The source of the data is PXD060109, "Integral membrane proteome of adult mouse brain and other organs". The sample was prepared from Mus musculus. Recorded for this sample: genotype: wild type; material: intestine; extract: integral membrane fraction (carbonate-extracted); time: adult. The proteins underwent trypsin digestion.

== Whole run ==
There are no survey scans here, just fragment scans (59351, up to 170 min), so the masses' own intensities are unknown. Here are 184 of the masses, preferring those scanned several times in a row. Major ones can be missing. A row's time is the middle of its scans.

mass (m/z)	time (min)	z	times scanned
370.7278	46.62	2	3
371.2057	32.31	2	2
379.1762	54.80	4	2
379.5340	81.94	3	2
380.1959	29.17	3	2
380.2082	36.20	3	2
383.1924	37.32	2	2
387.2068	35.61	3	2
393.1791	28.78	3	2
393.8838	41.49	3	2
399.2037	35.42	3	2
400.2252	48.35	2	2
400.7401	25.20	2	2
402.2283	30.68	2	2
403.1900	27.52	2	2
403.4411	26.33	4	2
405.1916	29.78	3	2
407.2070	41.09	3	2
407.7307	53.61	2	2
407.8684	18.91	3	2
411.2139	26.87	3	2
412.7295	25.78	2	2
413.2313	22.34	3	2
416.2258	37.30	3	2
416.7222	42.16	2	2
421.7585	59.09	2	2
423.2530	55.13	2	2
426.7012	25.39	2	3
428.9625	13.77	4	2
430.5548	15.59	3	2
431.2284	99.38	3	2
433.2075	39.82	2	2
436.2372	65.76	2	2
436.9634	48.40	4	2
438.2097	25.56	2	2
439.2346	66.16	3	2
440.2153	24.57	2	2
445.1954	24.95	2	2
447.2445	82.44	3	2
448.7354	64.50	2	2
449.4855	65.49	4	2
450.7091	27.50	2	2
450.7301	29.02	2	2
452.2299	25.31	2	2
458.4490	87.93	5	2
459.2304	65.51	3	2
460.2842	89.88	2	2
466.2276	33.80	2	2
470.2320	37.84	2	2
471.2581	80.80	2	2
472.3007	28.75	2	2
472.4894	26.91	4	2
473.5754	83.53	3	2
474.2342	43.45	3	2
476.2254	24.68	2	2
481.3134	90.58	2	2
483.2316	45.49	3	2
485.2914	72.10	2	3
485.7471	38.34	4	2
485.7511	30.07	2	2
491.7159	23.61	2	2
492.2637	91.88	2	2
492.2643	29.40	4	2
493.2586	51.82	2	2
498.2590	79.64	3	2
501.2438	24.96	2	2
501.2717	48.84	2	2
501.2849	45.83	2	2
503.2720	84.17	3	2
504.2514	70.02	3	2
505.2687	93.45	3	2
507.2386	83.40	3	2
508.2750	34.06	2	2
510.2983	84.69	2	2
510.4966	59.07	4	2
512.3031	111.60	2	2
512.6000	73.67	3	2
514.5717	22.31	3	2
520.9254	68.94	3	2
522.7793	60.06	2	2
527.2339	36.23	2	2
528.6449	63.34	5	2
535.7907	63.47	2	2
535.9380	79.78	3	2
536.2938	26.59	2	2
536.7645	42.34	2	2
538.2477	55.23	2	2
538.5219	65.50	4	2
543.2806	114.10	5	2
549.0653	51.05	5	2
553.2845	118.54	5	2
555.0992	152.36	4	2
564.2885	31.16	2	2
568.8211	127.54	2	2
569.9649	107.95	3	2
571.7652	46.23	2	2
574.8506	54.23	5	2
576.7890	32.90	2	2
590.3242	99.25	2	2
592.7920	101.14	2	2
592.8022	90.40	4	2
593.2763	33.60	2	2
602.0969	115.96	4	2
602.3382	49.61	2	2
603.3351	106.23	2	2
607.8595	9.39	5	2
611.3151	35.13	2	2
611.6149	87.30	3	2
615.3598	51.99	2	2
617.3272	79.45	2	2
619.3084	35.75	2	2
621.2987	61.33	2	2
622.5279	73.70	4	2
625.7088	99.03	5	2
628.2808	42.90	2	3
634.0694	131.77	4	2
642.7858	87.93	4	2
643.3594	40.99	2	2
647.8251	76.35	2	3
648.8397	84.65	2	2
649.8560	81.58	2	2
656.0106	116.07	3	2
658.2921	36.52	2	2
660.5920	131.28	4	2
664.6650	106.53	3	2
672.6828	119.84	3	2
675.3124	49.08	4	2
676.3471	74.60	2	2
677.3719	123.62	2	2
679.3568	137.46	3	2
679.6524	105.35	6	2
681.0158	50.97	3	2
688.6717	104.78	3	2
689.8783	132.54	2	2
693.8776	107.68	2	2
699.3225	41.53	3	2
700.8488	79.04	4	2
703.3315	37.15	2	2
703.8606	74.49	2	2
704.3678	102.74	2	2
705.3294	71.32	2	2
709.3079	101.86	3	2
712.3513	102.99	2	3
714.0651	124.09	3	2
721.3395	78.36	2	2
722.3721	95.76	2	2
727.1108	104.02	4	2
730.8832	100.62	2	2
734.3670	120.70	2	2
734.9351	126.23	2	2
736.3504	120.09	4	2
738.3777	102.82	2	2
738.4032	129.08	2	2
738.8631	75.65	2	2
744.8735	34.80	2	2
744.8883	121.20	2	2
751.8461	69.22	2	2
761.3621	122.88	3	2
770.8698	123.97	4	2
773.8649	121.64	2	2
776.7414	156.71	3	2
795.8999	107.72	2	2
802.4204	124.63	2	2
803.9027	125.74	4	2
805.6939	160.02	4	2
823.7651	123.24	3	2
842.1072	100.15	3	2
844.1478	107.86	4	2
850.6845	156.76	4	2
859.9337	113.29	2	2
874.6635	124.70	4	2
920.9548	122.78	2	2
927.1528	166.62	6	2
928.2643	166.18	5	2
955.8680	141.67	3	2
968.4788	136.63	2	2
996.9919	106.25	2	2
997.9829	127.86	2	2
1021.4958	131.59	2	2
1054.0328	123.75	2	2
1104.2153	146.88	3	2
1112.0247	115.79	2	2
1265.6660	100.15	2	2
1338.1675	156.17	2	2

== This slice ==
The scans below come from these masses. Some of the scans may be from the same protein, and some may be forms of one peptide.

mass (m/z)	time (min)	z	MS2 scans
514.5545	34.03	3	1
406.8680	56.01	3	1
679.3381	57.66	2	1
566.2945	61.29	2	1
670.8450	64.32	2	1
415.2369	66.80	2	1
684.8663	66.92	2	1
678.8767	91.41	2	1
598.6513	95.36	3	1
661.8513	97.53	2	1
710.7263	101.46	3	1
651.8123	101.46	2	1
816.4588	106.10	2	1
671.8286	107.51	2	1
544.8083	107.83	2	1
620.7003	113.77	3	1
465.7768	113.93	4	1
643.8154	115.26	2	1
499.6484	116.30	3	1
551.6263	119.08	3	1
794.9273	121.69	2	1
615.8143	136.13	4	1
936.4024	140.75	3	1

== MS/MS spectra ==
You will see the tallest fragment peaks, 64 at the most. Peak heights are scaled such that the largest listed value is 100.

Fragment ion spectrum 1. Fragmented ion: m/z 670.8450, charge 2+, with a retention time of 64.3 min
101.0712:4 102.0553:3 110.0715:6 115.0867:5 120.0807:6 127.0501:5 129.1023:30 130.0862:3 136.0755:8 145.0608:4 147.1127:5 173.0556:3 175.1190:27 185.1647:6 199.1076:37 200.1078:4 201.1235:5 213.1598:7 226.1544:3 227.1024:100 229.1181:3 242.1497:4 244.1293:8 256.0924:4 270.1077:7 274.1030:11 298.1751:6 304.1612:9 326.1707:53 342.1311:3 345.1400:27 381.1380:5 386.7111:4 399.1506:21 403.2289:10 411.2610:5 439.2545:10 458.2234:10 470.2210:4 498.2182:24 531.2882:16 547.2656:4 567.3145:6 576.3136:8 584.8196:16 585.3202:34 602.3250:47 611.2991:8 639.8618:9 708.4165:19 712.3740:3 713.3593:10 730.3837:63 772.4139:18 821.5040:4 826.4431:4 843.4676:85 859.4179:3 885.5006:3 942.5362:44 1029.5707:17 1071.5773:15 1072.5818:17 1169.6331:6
What it could be:
- GDPEVLQAQVER [0.99]
Source protein: Transient receptor potential cation channel subfamily M member 4 (Trpm4, Q7TN37)
Matched peaks:
mz,ion
227.1024,internal-PE
843.4676,y7
730.3837,y6
326.1707,internal-PEV
602.3250,y5
942.5362,y8
199.1076,internal-PE-CO
175.1190,y1
498.2182,b5
399.1506,b4
1072.5818,y9+i
531.2882,y4
584.8196,y10^2
1071.5773,y9
439.2545,internal-PEVL
403.2289,y3
713.3593,y6-NH3
304.1612,y2
611.2991,b6
270.1077,b3
213.1598,internal-VL
185.1647,internal-VL-CO
567.3145,internal-PEVLQ
201.1235,internal-EV-CO
381.1380,b4-H2O
242.1497,internal-LQ
101.0712,imm(Q)
145.0608,a2
826.4431,y7-NH3
470.2210,a5
712.3740,y6-H2O
229.1181,internal-EV
342.1311,internal-DPE
173.0556,b2
102.0553,imm(E)

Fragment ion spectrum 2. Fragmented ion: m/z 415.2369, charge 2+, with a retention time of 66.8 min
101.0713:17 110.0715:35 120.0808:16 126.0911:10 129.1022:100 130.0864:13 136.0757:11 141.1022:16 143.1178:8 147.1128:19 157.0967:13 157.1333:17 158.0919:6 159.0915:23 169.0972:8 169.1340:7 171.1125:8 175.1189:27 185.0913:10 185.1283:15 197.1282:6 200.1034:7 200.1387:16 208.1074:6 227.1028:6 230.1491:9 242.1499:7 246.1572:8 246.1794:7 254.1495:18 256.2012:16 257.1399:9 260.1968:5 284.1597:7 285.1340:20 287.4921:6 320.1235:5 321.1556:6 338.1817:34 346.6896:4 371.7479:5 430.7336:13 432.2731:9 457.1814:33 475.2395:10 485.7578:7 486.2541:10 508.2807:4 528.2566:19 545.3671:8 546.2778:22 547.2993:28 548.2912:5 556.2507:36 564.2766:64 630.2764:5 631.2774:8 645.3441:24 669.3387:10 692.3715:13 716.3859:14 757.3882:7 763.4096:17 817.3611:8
What it could be:
- LAVAWNR [0.99]
Source protein: Transient receptor potential cation channel subfamily M member 4 (Trpm4, Q7TN37) (or a close relative)
Matched peaks:
mz,ion
175.1189,y1
645.3441,y5
159.0915,imm(W)
546.2778,y4
157.1333,a2
256.2012,a3
185.1283,b2
716.3859,y6
475.2395,y3
158.0919,y1-NH3
Looks chimeric with: HFGDVLQPAKPEYR (4+), giving b2 285.1340, y2 338.1817, b4 457.1814, b5 556.2507, y4 564.2766, b6 669.3387, y5 692.3715, y6 763.4096

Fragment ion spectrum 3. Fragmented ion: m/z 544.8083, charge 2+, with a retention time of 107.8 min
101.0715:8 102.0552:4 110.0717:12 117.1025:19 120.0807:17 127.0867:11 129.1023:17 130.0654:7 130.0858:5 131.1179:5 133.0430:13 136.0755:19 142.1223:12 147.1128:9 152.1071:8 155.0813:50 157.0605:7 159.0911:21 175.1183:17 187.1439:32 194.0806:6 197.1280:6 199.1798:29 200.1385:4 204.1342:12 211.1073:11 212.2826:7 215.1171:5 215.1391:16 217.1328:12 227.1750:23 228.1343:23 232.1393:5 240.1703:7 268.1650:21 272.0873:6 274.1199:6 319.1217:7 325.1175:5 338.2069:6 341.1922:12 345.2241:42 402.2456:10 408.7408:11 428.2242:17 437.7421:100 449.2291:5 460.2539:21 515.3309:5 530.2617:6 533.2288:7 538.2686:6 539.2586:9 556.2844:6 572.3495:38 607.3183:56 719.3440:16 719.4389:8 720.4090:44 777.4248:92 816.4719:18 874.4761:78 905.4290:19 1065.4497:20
What it could be:
- LTPGLFDLGR [0.99]
Source protein: Transient receptor potential cation channel subfamily M member 4 (Trpm4, Q7TN37)
Matched peaks:
mz,ion
437.7421,y8^2
777.4248,y7
874.4761,y8
607.3183,y5
155.0813,internal-PG
720.4090,y6
345.2241,y3
187.1439,a2
460.2539,y4
268.1650,internal-PGL
175.1183,y1
120.0807,imm(F)
215.1391,b2
127.0867,internal-PG-CO
530.2617,internal-PGLFD
197.1280,b2-H2O
232.1393,y2
Looks chimeric with: VQLLLC[Carbamidomethyl]WYQSHGK (3+), giving y1 147.1128, y2 204.1342, b2 228.1343, y3 341.1922, y4 428.2242, y5 556.2844, y6 719.3440, y7 905.4290, y8 1065.4497

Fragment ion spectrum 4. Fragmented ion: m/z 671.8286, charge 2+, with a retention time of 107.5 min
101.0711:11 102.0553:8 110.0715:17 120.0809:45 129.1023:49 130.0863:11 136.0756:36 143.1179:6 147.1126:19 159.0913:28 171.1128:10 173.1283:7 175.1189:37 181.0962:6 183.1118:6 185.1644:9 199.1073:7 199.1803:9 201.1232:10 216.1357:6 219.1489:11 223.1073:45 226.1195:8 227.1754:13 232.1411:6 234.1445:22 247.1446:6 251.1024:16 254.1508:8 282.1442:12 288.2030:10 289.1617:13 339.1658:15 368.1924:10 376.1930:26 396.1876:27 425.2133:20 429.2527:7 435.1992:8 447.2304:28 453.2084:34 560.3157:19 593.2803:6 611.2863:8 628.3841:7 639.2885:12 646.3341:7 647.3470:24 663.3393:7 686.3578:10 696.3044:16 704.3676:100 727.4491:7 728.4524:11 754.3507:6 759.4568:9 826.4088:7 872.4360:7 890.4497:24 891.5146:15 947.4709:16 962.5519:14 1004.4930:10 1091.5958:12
What it could be:
- [Gln->pyro-Glu]-QGLGGGWGSLASGGR [0.99]
Source protein: Transient receptor potential cation channel subfamily M member 4 (Trpm4, Q7TN37)
Matched peaks:
mz,ion
704.3676,y8
175.1189,y1
453.2084,b6
447.2304,y5
159.0913,imm(W)
396.1876,b5
376.1930,y4
647.3470,y7
890.4497,y9
425.2133,a6
560.3157,y6
696.3044,b8
947.4709,y10
339.1658,b4
289.1617,y3
282.1442,b3
639.2885,b7
101.0711,imm(Q)
686.3578,y8-H2O
1004.4930,y11
171.1128,internal-GL
201.1232,internal-SL
368.1924,a5
254.1508,a3
435.1992,b6-H2O
173.1283,internal-SL-CO
872.4360,y9-H2O
143.1179,internal-GL-CO
183.1118,internal-SL-H2O
232.1411,y2

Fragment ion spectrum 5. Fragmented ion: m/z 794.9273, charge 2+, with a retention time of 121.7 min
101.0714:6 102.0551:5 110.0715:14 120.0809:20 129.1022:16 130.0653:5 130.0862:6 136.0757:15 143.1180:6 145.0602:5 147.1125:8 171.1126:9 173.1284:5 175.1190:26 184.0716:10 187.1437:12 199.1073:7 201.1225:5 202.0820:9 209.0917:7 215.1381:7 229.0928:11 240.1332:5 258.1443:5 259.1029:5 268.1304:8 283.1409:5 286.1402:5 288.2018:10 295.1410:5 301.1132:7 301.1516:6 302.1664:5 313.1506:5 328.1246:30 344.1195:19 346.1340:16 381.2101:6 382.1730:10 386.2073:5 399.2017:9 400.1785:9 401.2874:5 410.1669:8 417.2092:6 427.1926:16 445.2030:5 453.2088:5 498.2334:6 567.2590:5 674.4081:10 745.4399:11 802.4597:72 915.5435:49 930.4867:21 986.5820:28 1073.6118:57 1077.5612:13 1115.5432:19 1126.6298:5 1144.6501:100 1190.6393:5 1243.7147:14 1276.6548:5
What it could be:
- GSNSVASALGAC[Carbamidomethyl]LLLR [0.99]
Source protein: Transient receptor potential cation channel subfamily M member 4 (Trpm4, Q7TN37)
Matched peaks:
mz,ion
1144.6501,y11
802.4597,y7
1073.6118,y10
915.5435,y8
328.1246,b4-H2O
986.5820,y9
175.1190,y1
427.1926,b5-H2O
346.1340,b4
1243.7147,y12
745.4399,y6
288.2018,y2
184.0716,internal-SN-H2O
674.4081,y5
171.1126,internal-VA
202.0820,internal-SN
417.2092,a5
301.1516,internal-NSV
498.2334,b6-H2O
143.1180,internal-VA-CO
401.2874,y3
445.2030,b5
145.0602,b2
259.1029,b3
1126.6298,y11-H2O
283.1409,internal-NSV-H2O
240.1332,internal-SVA-H2O
258.1443,internal-SVA

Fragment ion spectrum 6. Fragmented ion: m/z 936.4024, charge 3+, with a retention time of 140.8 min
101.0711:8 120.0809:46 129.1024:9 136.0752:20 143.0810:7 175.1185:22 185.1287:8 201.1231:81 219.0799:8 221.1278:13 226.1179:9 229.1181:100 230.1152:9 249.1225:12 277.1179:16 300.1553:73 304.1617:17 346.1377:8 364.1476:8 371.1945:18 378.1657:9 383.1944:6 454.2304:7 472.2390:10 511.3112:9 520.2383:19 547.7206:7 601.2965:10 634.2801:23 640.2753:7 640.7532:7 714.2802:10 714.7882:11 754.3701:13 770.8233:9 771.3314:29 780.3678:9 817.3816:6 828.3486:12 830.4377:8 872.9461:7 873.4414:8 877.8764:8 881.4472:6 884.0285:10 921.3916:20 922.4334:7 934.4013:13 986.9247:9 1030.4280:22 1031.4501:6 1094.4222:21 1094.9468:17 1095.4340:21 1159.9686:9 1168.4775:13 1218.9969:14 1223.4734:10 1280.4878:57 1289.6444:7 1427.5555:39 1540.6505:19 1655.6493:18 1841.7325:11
What it could be:
- DLAATFESMSVDLFGEC[Carbamidomethyl]YHNSEER [0.99]
Source protein: Transient receptor potential cation channel subfamily M member 4 (Trpm4, Q7TN37)
Matched peaks:
mz,ion
229.1181,b2
201.1231,a2
300.1553,b3
1280.4878,y10
120.0809,imm(F)
1427.5555,y11
771.3314,y6
634.2801,y5
175.1185,y1
1030.4280,y17^2
1095.4340,y8+i
1094.4222,y8
136.0752,imm(Y)
921.3916,y15^2
1540.6505,y12
520.2383,y4
371.1945,b4
1655.6493,y13
304.1617,y2
1094.9468,y18^2
277.1179,internal-FE
1218.9969,y20^2
221.1278,internal-TF-CO
1168.4775,y19^2
934.4013,y7
249.1225,internal-TF
828.3486,y13^2
714.7882,y11^2+i
714.2802,y11^2
601.2965,b6-H2O
472.2390,b5
1223.4734,y9
770.8233,y12^2
986.9247,y16^2
378.1657,internal-TFE
1159.9686,y19-NH3^2
185.1287,internal-LA
364.1476,internal-FES
346.1377,internal-FES-H2O
219.0799,internal-SM
877.8764,y14^2
454.2304,b5-H2O
640.7532,y10^2
143.0810,internal-AA
547.7206,y8^2
817.3816,b8-H2O

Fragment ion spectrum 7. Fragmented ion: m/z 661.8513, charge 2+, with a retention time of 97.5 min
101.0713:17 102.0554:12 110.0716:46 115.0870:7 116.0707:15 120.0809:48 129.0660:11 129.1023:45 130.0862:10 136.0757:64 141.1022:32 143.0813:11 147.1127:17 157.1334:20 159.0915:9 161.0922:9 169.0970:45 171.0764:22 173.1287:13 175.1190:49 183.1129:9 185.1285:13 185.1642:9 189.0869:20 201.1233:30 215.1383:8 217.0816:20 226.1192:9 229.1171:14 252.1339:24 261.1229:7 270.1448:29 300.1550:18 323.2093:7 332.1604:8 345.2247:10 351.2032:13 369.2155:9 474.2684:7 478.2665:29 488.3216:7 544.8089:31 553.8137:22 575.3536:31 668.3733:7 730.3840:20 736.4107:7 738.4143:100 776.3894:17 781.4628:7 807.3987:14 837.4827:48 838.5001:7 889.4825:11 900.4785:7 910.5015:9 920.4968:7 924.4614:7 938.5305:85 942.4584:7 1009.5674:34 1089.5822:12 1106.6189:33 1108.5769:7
What it could be:
- TDPATVYSLVTR [0.99]
Source protein: Transient receptor potential cation channel subfamily M member 4 (Trpm4, Q7TN37)
Matched peaks:
mz,ion
738.4143,y6
938.5305,y8
136.0757,imm(Y)
175.1190,y1
837.4827,y7
169.0970,internal-PA
1009.5674,y9
1106.6189,y10
141.1022,internal-PA-CO
544.8089,y10-H2O^2
575.3536,y5
201.1233,internal-TV
270.1448,internal-PAT
252.1339,internal-PAT-H2O
553.8137,y10^2
217.0816,b2
189.0869,a2
173.1287,internal-TV-CO
369.2155,internal-PATV
183.1129,internal-TV-H2O
488.3216,y4

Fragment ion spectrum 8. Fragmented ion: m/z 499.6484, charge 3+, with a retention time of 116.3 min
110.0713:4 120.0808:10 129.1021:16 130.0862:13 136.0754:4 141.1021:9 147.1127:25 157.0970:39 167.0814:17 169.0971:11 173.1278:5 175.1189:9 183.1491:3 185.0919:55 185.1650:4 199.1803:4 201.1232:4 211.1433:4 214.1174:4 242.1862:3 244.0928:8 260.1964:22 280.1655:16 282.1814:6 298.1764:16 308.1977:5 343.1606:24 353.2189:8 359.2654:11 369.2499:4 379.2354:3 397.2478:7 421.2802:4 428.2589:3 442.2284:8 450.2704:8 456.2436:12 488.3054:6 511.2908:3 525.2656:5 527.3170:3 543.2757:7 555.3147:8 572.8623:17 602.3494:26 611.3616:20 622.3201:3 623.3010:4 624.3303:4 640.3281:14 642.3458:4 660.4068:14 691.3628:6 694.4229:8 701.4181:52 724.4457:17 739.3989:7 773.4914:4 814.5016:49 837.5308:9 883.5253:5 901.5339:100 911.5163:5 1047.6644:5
What it could be:
- PALAPPLIIISHVR [0.99]
Source protein: Transient receptor potential cation channel subfamily M member 4 (Trpm4, Q7TN37)
Matched peaks:
mz,ion
611.3616,y5
572.8623,y10^2
724.4457,y6
660.4068,b7
169.0971,b2
141.1021,a2
837.5308,y7
175.1189,y1
450.2704,b5
353.2189,b4
282.1814,b3
1047.6644,y9
773.4914,b8
110.0713,imm(H)

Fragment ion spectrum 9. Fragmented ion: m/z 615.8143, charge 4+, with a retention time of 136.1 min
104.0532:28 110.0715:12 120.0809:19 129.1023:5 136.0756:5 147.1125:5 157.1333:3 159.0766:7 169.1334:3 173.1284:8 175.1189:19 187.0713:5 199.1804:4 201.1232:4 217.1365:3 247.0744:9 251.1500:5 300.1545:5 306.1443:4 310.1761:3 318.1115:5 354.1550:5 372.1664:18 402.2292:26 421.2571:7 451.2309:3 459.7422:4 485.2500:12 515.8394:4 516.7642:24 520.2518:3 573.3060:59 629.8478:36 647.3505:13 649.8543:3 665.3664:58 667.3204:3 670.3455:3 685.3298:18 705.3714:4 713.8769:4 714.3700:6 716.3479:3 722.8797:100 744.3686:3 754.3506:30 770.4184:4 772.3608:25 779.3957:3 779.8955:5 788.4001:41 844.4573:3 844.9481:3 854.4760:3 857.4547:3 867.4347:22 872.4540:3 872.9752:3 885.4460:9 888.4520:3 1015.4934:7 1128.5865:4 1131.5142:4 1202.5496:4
What it could be:
- SFHLEASLMDALLNDRPEFVR [0.99]
Source protein: Transient receptor potential cation channel subfamily M member 4 (Trpm4, Q7TN37)
Matched peaks:
mz,ion
722.8797,y12^2
573.3060,y9^2
665.3664,y11^2
788.4001,y13^2
629.8478,y10^2
754.3506,b7-H2O
104.0532,imm(M)
402.2292,y6^2
772.3608,b7
516.7642,y8^2
867.4347,b8-H2O
120.0809,imm(F)
175.1189,y1
372.1664,b3
685.3298,b6
647.3505,y5
485.2500,b4
110.0715,imm(H)
247.0744,internal-MD
885.4460,b8
173.1284,internal-SL-CO
159.0766,internal-AS
1015.4934,y8-NH3
421.2571,y3
714.3700,y12-NH3^2
318.1115,internal-MDA
251.1500,internal-HL
300.1545,internal-DAL
187.0713,internal-DA
354.1550,b3-H2O
779.8955,y13-H2O^2+i
713.8769,y12-H2O^2
1131.5142,b10
1128.5865,y9-NH3
201.1232,internal-SL
1202.5496,b11
459.7422,y7^2
844.9481,y14^2
779.3957,y13-H2O^2
888.4520,y15^2
744.3686,a7
857.4547,a8
451.2309,y7-NH3^2
667.3204,b6-H2O

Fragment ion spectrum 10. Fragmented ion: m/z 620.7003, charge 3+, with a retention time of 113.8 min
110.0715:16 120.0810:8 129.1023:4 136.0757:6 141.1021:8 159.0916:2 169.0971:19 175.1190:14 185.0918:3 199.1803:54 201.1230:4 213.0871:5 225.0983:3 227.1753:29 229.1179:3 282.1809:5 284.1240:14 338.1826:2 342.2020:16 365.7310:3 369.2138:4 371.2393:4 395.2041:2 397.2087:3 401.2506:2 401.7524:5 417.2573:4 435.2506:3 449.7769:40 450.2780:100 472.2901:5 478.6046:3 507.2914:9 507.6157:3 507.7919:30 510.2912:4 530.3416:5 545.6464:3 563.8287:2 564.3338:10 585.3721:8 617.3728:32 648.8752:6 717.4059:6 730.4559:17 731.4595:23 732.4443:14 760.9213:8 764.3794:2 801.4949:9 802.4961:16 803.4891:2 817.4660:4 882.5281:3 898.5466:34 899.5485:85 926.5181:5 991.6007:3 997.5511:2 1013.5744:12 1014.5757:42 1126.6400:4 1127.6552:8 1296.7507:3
What it could be:
- LLISHGLSLGHFLTPVR [0.99]
Source protein: Transient receptor potential cation channel subfamily M member 4 (Trpm4, Q7TN37)
Matched peaks:
mz,ion
199.1803,a2
227.1753,b2
110.0715,imm(H)
732.4443,y6
175.1190,y1
120.0810,imm(F)
585.3721,y5
760.9213,y14^2
717.4059,y13^2
648.8752,y12^2
472.2901,y4
926.5181,y8
371.2393,y3
817.4660,y15^2
1126.6400,y10
435.2506,y7^2
1296.7507,y12
991.6007,b10
507.6157,y14^3
395.2041,internal-ISHG
338.1826,internal-ISH
803.4891,b8-H2O
563.8287,y10^2

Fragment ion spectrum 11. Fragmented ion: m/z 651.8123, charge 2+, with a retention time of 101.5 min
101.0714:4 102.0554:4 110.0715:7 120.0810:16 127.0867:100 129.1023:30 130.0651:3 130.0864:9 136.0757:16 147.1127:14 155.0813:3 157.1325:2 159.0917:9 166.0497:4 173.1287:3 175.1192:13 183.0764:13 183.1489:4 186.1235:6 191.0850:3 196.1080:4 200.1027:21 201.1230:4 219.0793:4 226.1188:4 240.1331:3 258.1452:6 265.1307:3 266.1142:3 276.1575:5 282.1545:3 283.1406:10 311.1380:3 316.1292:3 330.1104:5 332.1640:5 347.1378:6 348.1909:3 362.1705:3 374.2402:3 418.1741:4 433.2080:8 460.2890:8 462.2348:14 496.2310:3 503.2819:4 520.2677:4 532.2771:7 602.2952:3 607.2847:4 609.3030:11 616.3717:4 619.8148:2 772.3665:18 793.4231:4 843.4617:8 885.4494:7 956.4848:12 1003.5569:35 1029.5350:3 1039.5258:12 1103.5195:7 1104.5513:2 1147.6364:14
What it could be:
- AQM[Oxidation]AIYFWEK [0.99]
Source protein: Transient receptor potential cation channel subfamily M member 4 (Trpm4, Q7TN37)
Matched peaks:
mz,ion
129.1023,y1-H2O
200.1027,b2
772.3665,y5
120.0810,imm(F)
136.0757,imm(Y)
147.1127,y1
462.2348,y3
183.0764,b2-NH3
1039.5258,y8-CH4SO
956.4848,y7
609.3030,y4
283.1406,b3-CH4SO
159.0917,imm(W)
130.0864,y1-NH3
1103.5195,y8
885.4494,y6
347.1378,b3
258.1452,y2-H2O
276.1575,y2
332.1640,internal-M[Oxidation]AI
330.1104,b3-NH3
101.0714,imm(Q)
607.2847,y9-H2O^2
418.1741,b4
102.0554,imm(E)
348.1909,internal-AIY
619.8148,p-CH4SO^2

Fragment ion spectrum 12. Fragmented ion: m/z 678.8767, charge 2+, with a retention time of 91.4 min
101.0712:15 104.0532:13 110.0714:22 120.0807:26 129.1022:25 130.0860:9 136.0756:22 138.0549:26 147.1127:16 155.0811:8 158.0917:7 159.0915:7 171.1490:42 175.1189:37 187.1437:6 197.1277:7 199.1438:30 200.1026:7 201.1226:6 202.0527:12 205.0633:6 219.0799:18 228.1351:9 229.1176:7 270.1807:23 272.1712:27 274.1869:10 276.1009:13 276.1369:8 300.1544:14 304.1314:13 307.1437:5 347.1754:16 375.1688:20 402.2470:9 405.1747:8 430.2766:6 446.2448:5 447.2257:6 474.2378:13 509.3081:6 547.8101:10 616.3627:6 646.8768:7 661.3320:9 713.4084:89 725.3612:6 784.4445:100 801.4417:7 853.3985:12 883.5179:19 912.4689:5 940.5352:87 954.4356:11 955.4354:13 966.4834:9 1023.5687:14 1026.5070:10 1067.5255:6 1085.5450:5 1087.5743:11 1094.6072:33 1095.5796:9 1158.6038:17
What it could be:
- VVAM[Oxidation]GVAPWGVVR [0.99]
Source protein: Transient receptor potential cation channel subfamily M member 4 (Trpm4, Q7TN37)
Matched peaks:
mz,ion
784.4445,y7
713.4084,y6
940.5352,y9
171.1490,a2
175.1189,y1
1094.6072,y11-CH4SO
199.1438,b2
270.1807,b3
375.1688,internal-VAM[Oxidation]G
883.5179,y8
219.0799,internal-AM[Oxidation]
1158.6038,y11
1023.5687,y10-CH4SO
304.1314,internal-M[Oxidation]GV
104.0532,imm(M)
276.1009,internal-AM[Oxidation]G
474.2378,b5
1087.5743,y10
274.1869,y2
228.1351,internal-GVA
966.4834,b10-H2O
158.0917,y1-NH3
159.0915,imm(W)
646.8768,p-CH4SO^2
205.0633,internal-M[Oxidation]G
509.3081,b6-CH4SO
430.2766,y4
446.2448,a5

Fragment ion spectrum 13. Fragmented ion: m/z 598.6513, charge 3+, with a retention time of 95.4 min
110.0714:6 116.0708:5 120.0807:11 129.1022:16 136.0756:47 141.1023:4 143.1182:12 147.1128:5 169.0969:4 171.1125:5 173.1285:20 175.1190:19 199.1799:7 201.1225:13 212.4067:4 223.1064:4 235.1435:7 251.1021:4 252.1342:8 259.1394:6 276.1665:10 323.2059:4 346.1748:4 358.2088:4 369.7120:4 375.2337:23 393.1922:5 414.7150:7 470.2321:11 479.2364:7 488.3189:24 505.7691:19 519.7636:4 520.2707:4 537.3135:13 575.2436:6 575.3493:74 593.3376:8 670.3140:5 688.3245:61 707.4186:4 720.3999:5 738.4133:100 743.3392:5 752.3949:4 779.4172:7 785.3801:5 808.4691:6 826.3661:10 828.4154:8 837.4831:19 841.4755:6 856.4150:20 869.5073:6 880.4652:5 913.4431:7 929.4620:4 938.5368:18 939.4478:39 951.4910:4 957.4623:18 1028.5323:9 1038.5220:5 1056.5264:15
Compared with scan 7, this peptide measures about 471.24 Da heavier. Shared peaks include that scan's y1, y4, y5, y6, y7 and y8. Moved by the same mass: scan 7's b2 to 688.3245 (b6 here).
What it could be:
- LSDRTDPATVYSLVTR [0.99]
Source protein: Transient receptor potential cation channel subfamily M member 4 (Trpm4, Q7TN37)
Matched peaks:
mz,ion
738.4133,y6
575.3493,y5
688.3245,b6
136.0756,imm(Y)
939.4478,b9-H2O
488.3189,y4
375.2337,y3
173.1285,a2
856.4150,b8
837.4831,y7
175.1190,y1
938.5368,y8
957.4623,b9
1056.5264,b10
201.1225,b2
470.2321,b9-H2O^2
276.1665,y2
1028.5323,a10
828.4154,a8
479.2364,b9^2
259.1394,y2-NH3
670.3140,b6-H2O
720.3999,y6-H2O
785.3801,b7
393.1922,b7^2
1038.5220,b10-H2O
358.2088,y3-NH3
223.1064,internal-YS-CO
141.1023,internal-PA-CO
251.1021,internal-YS
169.0969,internal-PA
519.7636,b10-H2O^2
369.7120,y6^2
929.4620,a9

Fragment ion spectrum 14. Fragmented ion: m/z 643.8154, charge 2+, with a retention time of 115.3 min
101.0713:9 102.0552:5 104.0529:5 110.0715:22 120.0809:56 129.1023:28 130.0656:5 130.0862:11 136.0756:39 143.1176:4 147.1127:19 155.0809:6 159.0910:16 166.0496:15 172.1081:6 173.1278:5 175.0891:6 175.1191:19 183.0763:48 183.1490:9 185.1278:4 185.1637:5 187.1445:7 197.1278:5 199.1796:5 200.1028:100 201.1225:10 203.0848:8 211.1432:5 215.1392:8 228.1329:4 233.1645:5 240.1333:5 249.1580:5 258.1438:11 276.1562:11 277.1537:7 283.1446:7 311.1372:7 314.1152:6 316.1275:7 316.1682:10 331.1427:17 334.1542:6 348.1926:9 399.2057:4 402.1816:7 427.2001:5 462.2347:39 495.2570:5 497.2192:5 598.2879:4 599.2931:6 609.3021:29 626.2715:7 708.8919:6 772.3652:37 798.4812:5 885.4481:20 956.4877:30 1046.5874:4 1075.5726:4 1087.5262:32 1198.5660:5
Compared with scan 11, the neutral mass is about 15.99 Da lighter. The peaks in common include that scan's b2, y1, y2, y3, y4, y5, y6 and y7. Shifted by that mass: scan 11's b3 to 331.1427, b4 to 402.1816, y8 to 1087.5262.
What it could be:
- AQMAIYFWEK [0.99]
Source protein: Transient receptor potential cation channel subfamily M member 4 (Trpm4, Q7TN37)
Matched peaks:
mz,ion
200.1028,b2
120.0809,imm(F)
183.0763,b2-NH3
462.2347,y3
136.0756,imm(Y)
772.3652,y5
1087.5262,y8
956.4877,y7
609.3021,y4
129.1023,y1-H2O
885.4481,y6
147.1127,y1
331.1427,b3
159.0910,imm(W)
276.1562,y2
258.1438,y2-H2O
130.0862,y1-NH3
316.1682,internal-MAI
348.1926,internal-AIY
101.0713,imm(Q)
203.0848,internal-MA
283.1446,internal-YF-CO
402.1816,b4
311.1372,internal-YF
277.1537,internal-IY
316.1275,internal-WE
175.0891,internal-MA-CO
334.1542,internal-FW
599.2931,y9-H2O^2
314.1152,b3-NH3
172.1081,a2
1198.5660,y9-NH3
249.1580,internal-IY-CO
102.0552,imm(E)
497.2192,internal-YFW
495.2570,internal-AIYF
104.0529,imm(M)
185.1278,internal-AI

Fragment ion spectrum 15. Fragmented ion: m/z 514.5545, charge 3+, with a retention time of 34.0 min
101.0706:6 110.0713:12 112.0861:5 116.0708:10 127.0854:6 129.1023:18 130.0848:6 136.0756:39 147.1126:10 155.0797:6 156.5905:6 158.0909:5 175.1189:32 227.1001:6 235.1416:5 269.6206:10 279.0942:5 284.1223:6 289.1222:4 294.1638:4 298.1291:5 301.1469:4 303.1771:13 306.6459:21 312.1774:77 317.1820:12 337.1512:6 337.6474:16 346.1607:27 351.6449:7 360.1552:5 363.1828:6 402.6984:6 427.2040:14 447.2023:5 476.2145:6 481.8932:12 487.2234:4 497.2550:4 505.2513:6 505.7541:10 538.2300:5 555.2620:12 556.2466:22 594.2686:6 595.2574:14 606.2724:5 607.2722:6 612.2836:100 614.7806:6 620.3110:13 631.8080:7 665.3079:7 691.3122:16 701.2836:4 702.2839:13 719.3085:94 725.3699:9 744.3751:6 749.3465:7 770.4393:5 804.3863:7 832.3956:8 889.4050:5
What it could be:
- NTRDS[Phospho]YLGQDHR [0.98]
Source protein: Transient receptor potential cation channel subfamily M member 4 (Trpm4, Q7TN37)
Matched peaks:
mz,ion
612.2836,y5
719.3085,b6-H3PO4
312.1774,y2
136.0756,imm(Y)
175.1189,y1
556.2466,b5-H3PO4
306.6459,y5^2
427.2040,y3
595.2574,y5-NH3
481.8932,p-H3PO4^3
110.0713,imm(H)
555.2620,y4
269.6206,y4-NH3^2
725.3699,y6
832.3956,b7-H3PO4
156.5905,y2^2
101.0706,imm(Q)
594.2686,y5-H2O
363.1828,y6^2
538.2300,y4-NH3
889.4050,b8-H3PO4
360.1552,b6-H3PO4^2
298.1291,y5-NH3^2
112.0861,imm(R-NH3)
158.0909,y1-NH3
487.2234,b4

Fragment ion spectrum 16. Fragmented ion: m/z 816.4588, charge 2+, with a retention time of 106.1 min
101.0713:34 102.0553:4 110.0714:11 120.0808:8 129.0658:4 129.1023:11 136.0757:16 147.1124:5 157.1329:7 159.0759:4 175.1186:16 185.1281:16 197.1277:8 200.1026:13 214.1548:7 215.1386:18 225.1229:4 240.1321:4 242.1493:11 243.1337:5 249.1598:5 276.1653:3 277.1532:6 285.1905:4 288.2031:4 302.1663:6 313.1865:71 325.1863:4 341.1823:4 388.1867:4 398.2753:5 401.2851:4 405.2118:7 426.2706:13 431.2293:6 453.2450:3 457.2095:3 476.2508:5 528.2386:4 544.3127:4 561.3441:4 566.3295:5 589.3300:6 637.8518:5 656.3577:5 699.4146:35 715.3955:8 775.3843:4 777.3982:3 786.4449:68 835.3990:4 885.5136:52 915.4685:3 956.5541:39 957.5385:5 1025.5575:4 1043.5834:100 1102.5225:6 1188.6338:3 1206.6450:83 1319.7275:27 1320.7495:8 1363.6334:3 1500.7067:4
What it could be:
- LAQLYSAVSPNSLIR [0.99]
Source protein: Transient receptor potential cation channel subfamily M member 4 (Trpm4, Q7TN37)
Matched peaks:
mz,ion
1043.5834,y10
1206.6450,y11
313.1865,b3
786.4449,y7
885.5136,y8
956.5541,y9
699.4146,y6
101.0713,imm(Q)
1319.7275,y12
136.0757,imm(Y)
175.1186,y1
185.1281,b2
426.2706,b4
200.1026,internal-AQ
242.1493,internal-QL
715.3955,y13-H2O^2
405.2118,internal-QLY
214.1548,internal-QL-CO
157.1329,a2
277.1532,internal-LY
589.3300,b5
476.2508,internal-AQLY
249.1598,internal-LY-CO
398.2753,a4
401.2851,y3
288.2031,y2
285.1905,a3
159.0759,internal-SA
1188.6338,y11-H2O

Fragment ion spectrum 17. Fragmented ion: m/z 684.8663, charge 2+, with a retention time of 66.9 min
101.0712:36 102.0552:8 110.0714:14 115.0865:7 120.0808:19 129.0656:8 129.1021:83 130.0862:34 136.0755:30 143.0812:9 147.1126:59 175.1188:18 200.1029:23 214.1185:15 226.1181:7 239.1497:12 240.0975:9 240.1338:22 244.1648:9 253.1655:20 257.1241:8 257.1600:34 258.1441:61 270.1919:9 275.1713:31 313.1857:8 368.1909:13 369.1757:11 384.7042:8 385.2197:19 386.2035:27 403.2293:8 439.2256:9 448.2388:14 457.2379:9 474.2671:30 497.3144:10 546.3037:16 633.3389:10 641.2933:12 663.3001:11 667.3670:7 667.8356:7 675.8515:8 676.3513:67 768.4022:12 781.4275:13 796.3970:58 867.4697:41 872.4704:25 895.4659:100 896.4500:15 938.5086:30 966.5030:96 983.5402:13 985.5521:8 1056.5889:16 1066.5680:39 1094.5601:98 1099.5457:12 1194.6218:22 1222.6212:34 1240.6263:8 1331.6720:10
What it could be:
- LRFESYVAQQK [0.99]
Source protein: Transient receptor potential cation channel subfamily M member 4 (Trpm4, Q7TN37)
Matched peaks:
mz,ion
895.4659,b7
1094.5601,b9
966.5030,b8
129.1021,y1-H2O
676.3513,p-NH3^2
258.1441,y2-NH3
147.1126,y1
796.3970,b6
867.4697,a7
1066.5680,a9
101.0712,imm(Q)
257.1600,y2-H2O
1222.6212,b10
130.0862,y1-NH3
275.1713,y2
474.2671,y4
136.0755,imm(Y)
938.5086,a8
386.2035,y3-NH3
200.1029,internal-AQ
1194.6218,a10
253.1655,b2-NH3
120.0808,imm(F)
385.2197,y3-H2O
546.3037,b4
448.2388,b7^2
768.4022,a6
1099.5457,y9
633.3389,b5
457.2379,y4-NH3
270.1919,b2
257.1241,internal-QQ
102.0552,imm(E)
403.2293,y3

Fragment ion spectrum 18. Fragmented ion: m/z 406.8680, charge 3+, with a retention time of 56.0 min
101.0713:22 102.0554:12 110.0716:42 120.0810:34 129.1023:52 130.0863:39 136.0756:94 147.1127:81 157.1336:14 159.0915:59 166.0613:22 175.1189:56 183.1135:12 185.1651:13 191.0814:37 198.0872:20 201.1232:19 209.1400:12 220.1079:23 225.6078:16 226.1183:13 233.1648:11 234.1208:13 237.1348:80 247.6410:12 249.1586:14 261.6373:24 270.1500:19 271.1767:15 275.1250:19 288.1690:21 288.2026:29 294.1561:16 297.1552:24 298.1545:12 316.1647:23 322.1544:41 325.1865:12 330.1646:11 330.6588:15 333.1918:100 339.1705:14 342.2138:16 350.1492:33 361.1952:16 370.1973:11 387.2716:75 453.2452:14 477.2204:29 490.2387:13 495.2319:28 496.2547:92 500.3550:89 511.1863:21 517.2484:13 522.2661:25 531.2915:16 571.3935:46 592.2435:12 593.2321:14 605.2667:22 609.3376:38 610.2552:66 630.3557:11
What it could be:
- VHGNSDLYWK [0.99]
Source protein: Transient receptor potential cation channel subfamily M member 4 (Trpm4, Q7TN37)
Matched peaks:
mz,ion
333.1918,y2
136.0756,imm(Y)
496.2547,y3
147.1127,y1
237.1348,b2
610.2552,b6
159.0915,imm(W)
129.1023,y1-H2O
110.0716,imm(H)
322.1544,internal-YW-CO
130.0863,y1-NH3
609.3376,y4
350.1492,internal-YW
477.2204,b5-H2O
495.2319,b5
316.1647,y2-NH3
294.1561,b3
593.2321,b6-NH3
209.1400,a2
592.2435,b6-H2O

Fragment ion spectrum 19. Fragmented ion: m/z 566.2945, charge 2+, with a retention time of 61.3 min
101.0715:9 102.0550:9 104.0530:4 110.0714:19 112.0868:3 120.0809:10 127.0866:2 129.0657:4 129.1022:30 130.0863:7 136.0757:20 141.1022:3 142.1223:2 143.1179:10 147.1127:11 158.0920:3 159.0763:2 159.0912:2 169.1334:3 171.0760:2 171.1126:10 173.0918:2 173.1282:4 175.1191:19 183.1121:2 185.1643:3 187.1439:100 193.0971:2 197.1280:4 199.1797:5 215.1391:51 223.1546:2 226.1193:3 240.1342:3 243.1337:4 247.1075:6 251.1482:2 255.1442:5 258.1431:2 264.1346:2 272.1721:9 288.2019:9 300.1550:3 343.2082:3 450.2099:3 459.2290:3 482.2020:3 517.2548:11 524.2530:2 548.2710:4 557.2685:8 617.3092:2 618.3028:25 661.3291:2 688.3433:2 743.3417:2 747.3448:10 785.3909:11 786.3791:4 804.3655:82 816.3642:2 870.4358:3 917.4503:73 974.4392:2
What it could be:
- TLLGETC[Propionamide]APR [0.90]
Source protein: Transient receptor potential cation channel subfamily M member 4 (Trpm4, Q7TN37)
Matched peaks:
mz,ion
187.1439,a2
804.3655,y7
917.4503,y8
215.1391,b2
618.3028,y5
175.1191,y1
517.2548,y4
747.3448,y6
143.1179,internal-LG-CO
171.1126,internal-LG
272.1721,y2
102.0550,imm(E)
255.1442,y2-NH3
197.1280,b2-H2O
343.2082,y3
459.2290,y8^2
112.0868,imm(R-NH3)
300.1550,internal-LGE
158.0920,y1-NH3

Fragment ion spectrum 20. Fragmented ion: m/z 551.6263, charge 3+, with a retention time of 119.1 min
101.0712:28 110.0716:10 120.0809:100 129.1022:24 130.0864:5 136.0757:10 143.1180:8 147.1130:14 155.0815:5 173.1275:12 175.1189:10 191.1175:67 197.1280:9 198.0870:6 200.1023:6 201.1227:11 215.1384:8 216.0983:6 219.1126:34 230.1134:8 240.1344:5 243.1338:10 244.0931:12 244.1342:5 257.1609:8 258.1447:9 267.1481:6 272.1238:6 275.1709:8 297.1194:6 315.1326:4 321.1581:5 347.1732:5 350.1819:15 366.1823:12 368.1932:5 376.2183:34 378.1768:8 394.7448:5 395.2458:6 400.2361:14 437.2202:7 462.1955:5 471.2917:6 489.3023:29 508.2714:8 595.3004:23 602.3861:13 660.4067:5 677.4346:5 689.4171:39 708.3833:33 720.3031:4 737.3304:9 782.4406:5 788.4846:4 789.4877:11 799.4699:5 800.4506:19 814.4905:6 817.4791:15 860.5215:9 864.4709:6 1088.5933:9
What it could be:
- AFFAQDGVQSLLTQK [0.99]
Source protein: Transient receptor potential cation channel subfamily M member 4 (Trpm4, Q7TN37)
Matched peaks:
mz,ion
120.0809,imm(F)
191.1175,a2
689.4171,y6
219.1126,b2
376.2183,y3
489.3023,y4
101.0712,imm(Q)
129.1022,y1-H2O
800.4506,y7-NH3
817.4791,y7
400.2361,y7-H2O^2
147.1130,y1
602.3861,y5
173.1275,internal-SL-CO
244.0931,internal-QD
366.1823,b3
201.1227,internal-SL
1088.5933,y10
258.1447,y2-NH3
737.3304,b7
197.1280,internal-LT-H2O
275.1709,y2
215.1384,internal-LT
230.1134,internal-TQ
257.1609,y2-H2O
437.2202,b4
200.1023,internal-AQ
198.0870,internal-QS-H2O
471.2917,y4-H2O
216.0983,internal-QS
272.1238,internal-DGV
347.1732,internal-FAQ
799.4699,y7-H2O
130.0864,y1-NH3
462.1955,internal-FAQD
720.3031,b7-NH3

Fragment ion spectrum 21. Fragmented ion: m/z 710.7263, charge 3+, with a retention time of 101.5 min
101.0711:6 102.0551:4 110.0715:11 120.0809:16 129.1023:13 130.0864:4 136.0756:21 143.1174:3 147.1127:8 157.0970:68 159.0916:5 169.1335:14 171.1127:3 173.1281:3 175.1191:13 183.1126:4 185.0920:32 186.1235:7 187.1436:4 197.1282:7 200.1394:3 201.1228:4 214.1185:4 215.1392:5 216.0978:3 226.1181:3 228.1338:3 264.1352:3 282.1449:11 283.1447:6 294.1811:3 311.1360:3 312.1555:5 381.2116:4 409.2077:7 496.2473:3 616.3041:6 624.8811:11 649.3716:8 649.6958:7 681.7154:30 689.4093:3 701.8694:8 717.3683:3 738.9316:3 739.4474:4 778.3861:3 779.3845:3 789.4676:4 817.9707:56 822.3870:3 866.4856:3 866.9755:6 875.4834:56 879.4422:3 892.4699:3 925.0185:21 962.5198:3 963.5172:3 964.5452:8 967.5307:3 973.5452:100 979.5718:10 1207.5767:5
What it could be:
- SPPVN[Deamidated]GTVELRPPNVGQVLR [0.99]
Source protein: Transient receptor potential cation channel subfamily M member 4 (Trpm4, Q7TN37)
Matched peaks:
mz,ion
973.5452,y18^2
157.0970,a2
817.9707,y15^2
875.4834,y16^2
185.0920,b2
681.7154,y19^3
925.0185,y17^2
169.1335,internal-PV-CO
175.1191,y1
624.8811,y11^2
282.1449,b3
979.5718,y9
964.5452,y18-H2O^2
409.2077,internal-PPVN[Deamidated]
186.1235,internal-NV-CO
197.1282,internal-PV
101.0711,imm(Q)
866.9755,y16-NH3^2
312.1555,internal-PVN[Deamidated]
381.2116,b4
789.4676,y14^2
102.0551,imm(E)
201.1228,internal-TV
214.1185,internal-NV
183.1126,internal-TV-H2O
200.1394,internal-QV-CO
264.1352,b3-H2O
866.4856,y16-H2O^2
738.9316,y13^2
228.1338,internal-QV
173.1281,internal-TV-CO
294.1811,internal-PPV

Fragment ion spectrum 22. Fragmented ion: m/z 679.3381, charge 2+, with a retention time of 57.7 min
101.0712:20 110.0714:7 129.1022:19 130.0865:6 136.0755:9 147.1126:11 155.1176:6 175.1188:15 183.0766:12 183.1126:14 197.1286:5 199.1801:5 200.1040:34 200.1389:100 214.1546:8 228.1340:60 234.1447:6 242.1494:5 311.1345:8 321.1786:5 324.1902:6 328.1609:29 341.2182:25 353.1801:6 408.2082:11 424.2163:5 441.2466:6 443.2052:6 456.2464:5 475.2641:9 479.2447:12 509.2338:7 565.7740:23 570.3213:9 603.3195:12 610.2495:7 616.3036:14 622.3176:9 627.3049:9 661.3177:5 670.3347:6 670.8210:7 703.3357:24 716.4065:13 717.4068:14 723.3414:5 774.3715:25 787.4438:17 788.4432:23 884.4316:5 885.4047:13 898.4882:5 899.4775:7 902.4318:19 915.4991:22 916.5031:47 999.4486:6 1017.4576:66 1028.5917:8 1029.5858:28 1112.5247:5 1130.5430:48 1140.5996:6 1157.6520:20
What it could be:
- NLLDQASHASSSK [0.99]
Source protein: Transient receptor potential cation channel subfamily M member 4 (Trpm4, Q7TN37)
Matched peaks:
mz,ion
200.1389,a2
1017.4576,y10
228.1340,b2
1130.5430,y11
200.1040,internal-QA
774.3715,y8
341.2182,b3
703.3357,y7
565.7740,y11^2
101.0712,imm(Q)
902.4318,y9
129.1022,y1-H2O
616.3036,y6
885.4047,y9-NH3
479.2447,y5
408.2082,y4
147.1126,y1
622.3176,y12^2
509.2338,y10^2
110.0714,imm(H)
670.8210,p-NH3^2
999.4486,y10-H2O
234.1447,y2
443.2052,y9-NH3^2
130.0865,y1-NH3
324.1902,b3-NH3
670.3347,p-H2O^2
1112.5247,y11-H2O
456.2464,b4
321.1786,y3

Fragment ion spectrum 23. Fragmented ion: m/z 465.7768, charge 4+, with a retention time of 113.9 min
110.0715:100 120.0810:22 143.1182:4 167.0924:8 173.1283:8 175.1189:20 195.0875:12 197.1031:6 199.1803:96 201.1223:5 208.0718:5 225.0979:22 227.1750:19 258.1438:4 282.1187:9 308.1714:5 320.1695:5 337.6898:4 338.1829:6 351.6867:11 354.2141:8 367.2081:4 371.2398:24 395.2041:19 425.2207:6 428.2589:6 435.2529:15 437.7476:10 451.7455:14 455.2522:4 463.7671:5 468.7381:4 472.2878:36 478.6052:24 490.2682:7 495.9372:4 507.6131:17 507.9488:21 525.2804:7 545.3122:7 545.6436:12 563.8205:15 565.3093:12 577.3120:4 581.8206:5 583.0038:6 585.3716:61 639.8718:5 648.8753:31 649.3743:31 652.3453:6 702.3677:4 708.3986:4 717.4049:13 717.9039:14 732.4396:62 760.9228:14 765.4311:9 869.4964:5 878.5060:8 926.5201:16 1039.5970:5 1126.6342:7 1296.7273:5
Same neutral mass as scan 10, at another charge and at about the same time. The peaks in common include scan 10's y7^2, y8, y10, y10^2, y12^2, y13^2, y14^2 and y14^3.
What it could be:
- LLISHGLSLGHFLTPVR [0.99]
Source protein: Transient receptor potential cation channel subfamily M member 4 (Trpm4, Q7TN37)
Matched peaks:
mz,ion
110.0715,imm(H)
199.1803,a2
732.4396,y6
585.3716,y5
472.2878,y4
649.3743,y12^2+i
648.8753,y12^2
371.2398,y3
478.6052,y13^3
225.0979,internal-SH
120.0810,imm(F)
507.9488,y14^3+i
175.1189,y1
227.1750,b2
395.2041,internal-ISHG
507.6131,y14^3
926.5201,y8
563.8205,y10^2
435.2529,y7^2
760.9228,y14^2
717.9039,y13^2+i
717.4049,y13^2
545.6436,y15^3+i
195.0875,internal-HG
282.1187,internal-SHG
173.1283,internal-IS-CO
167.0924,internal-HG-CO
354.2141,y3-NH3
545.3122,y15^3
1126.6342,y10
583.0038,y16^3
338.1829,internal-ISH
197.1031,internal-SH-CO
869.4964,y7
639.8718,y12-H2O^2
463.7671,y8^2
308.1714,internal-HGL
320.1695,internal-ISH-H2O
201.1223,internal-IS
1039.5970,y9
708.3986,y13-H2O^2
258.1438,internal-GLS

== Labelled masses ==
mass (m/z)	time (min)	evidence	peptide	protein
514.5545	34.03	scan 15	NTRDS[Phospho]YLGQDHR	Trpm4
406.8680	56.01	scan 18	VHGNSDLYWK	Trpm4
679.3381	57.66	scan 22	NLLDQASHASSSK	Trpm4
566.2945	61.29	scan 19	TLLGETC[Propionamide]APR	Trpm4
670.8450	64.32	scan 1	GDPEVLQAQVER	Trpm4
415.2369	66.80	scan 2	LAVAWNR	Trpm4 (or a close relative)
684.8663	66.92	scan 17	LRFESYVAQQK	Trpm4
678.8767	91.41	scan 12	VVAM[Oxidation]GVAPWGVVR	Trpm4
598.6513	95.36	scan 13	LSDRTDPATVYSLVTR	Trpm4
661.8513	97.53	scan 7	TDPATVYSLVTR	Trpm4
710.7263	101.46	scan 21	SPPVN[Deamidated]GTVELRPPNVGQVLR	Trpm4
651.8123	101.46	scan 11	AQM[Oxidation]AIYFWEK	Trpm4
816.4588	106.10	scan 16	LAQLYSAVSPNSLIR	Trpm4
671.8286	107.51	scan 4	[Gln->pyro-Glu]-QGLGGGWGSLASGGR	Trpm4
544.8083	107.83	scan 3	LTPGLFDLGR	Trpm4
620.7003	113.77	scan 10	LLISHGLSLGHFLTPVR	Trpm4
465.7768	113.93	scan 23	LLISHGLSLGHFLTPVR	Trpm4
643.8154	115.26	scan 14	AQMAIYFWEK	Trpm4
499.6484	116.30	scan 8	PALAPPLIIISHVR	Trpm4
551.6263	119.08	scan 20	AFFAQDGVQSLLTQK	Trpm4
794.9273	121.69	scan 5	GSNSVASALGAC[Carbamidomethyl]LLLR	Trpm4
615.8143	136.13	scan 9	SFHLEASLMDALLNDRPEFVR	Trpm4
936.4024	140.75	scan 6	DLAATFESMSVDLFGEC[Carbamidomethyl]YHNSEER	Trpm4

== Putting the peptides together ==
- Scans 1, 2, 3, 4, 5, 6, 7, 8, 9, 10, 11, 12, 13, 14, 15, 16, 17, 18, 19, 20, 21, 22 and 23: 21 peptides of Transient receptor potential cation channel subfamily M member 4 (Trpm4, Q7TN37). These scans cover residues 94-109, 184-196, 252-262, 343-354, 400-406, 423-518, 523-534, 572-597, 614-637, 665-679, 827-841, 879-888, 1046-1055 and 1069-1082 of its 1213 residues. 1 of the peptides could also come from a close relative.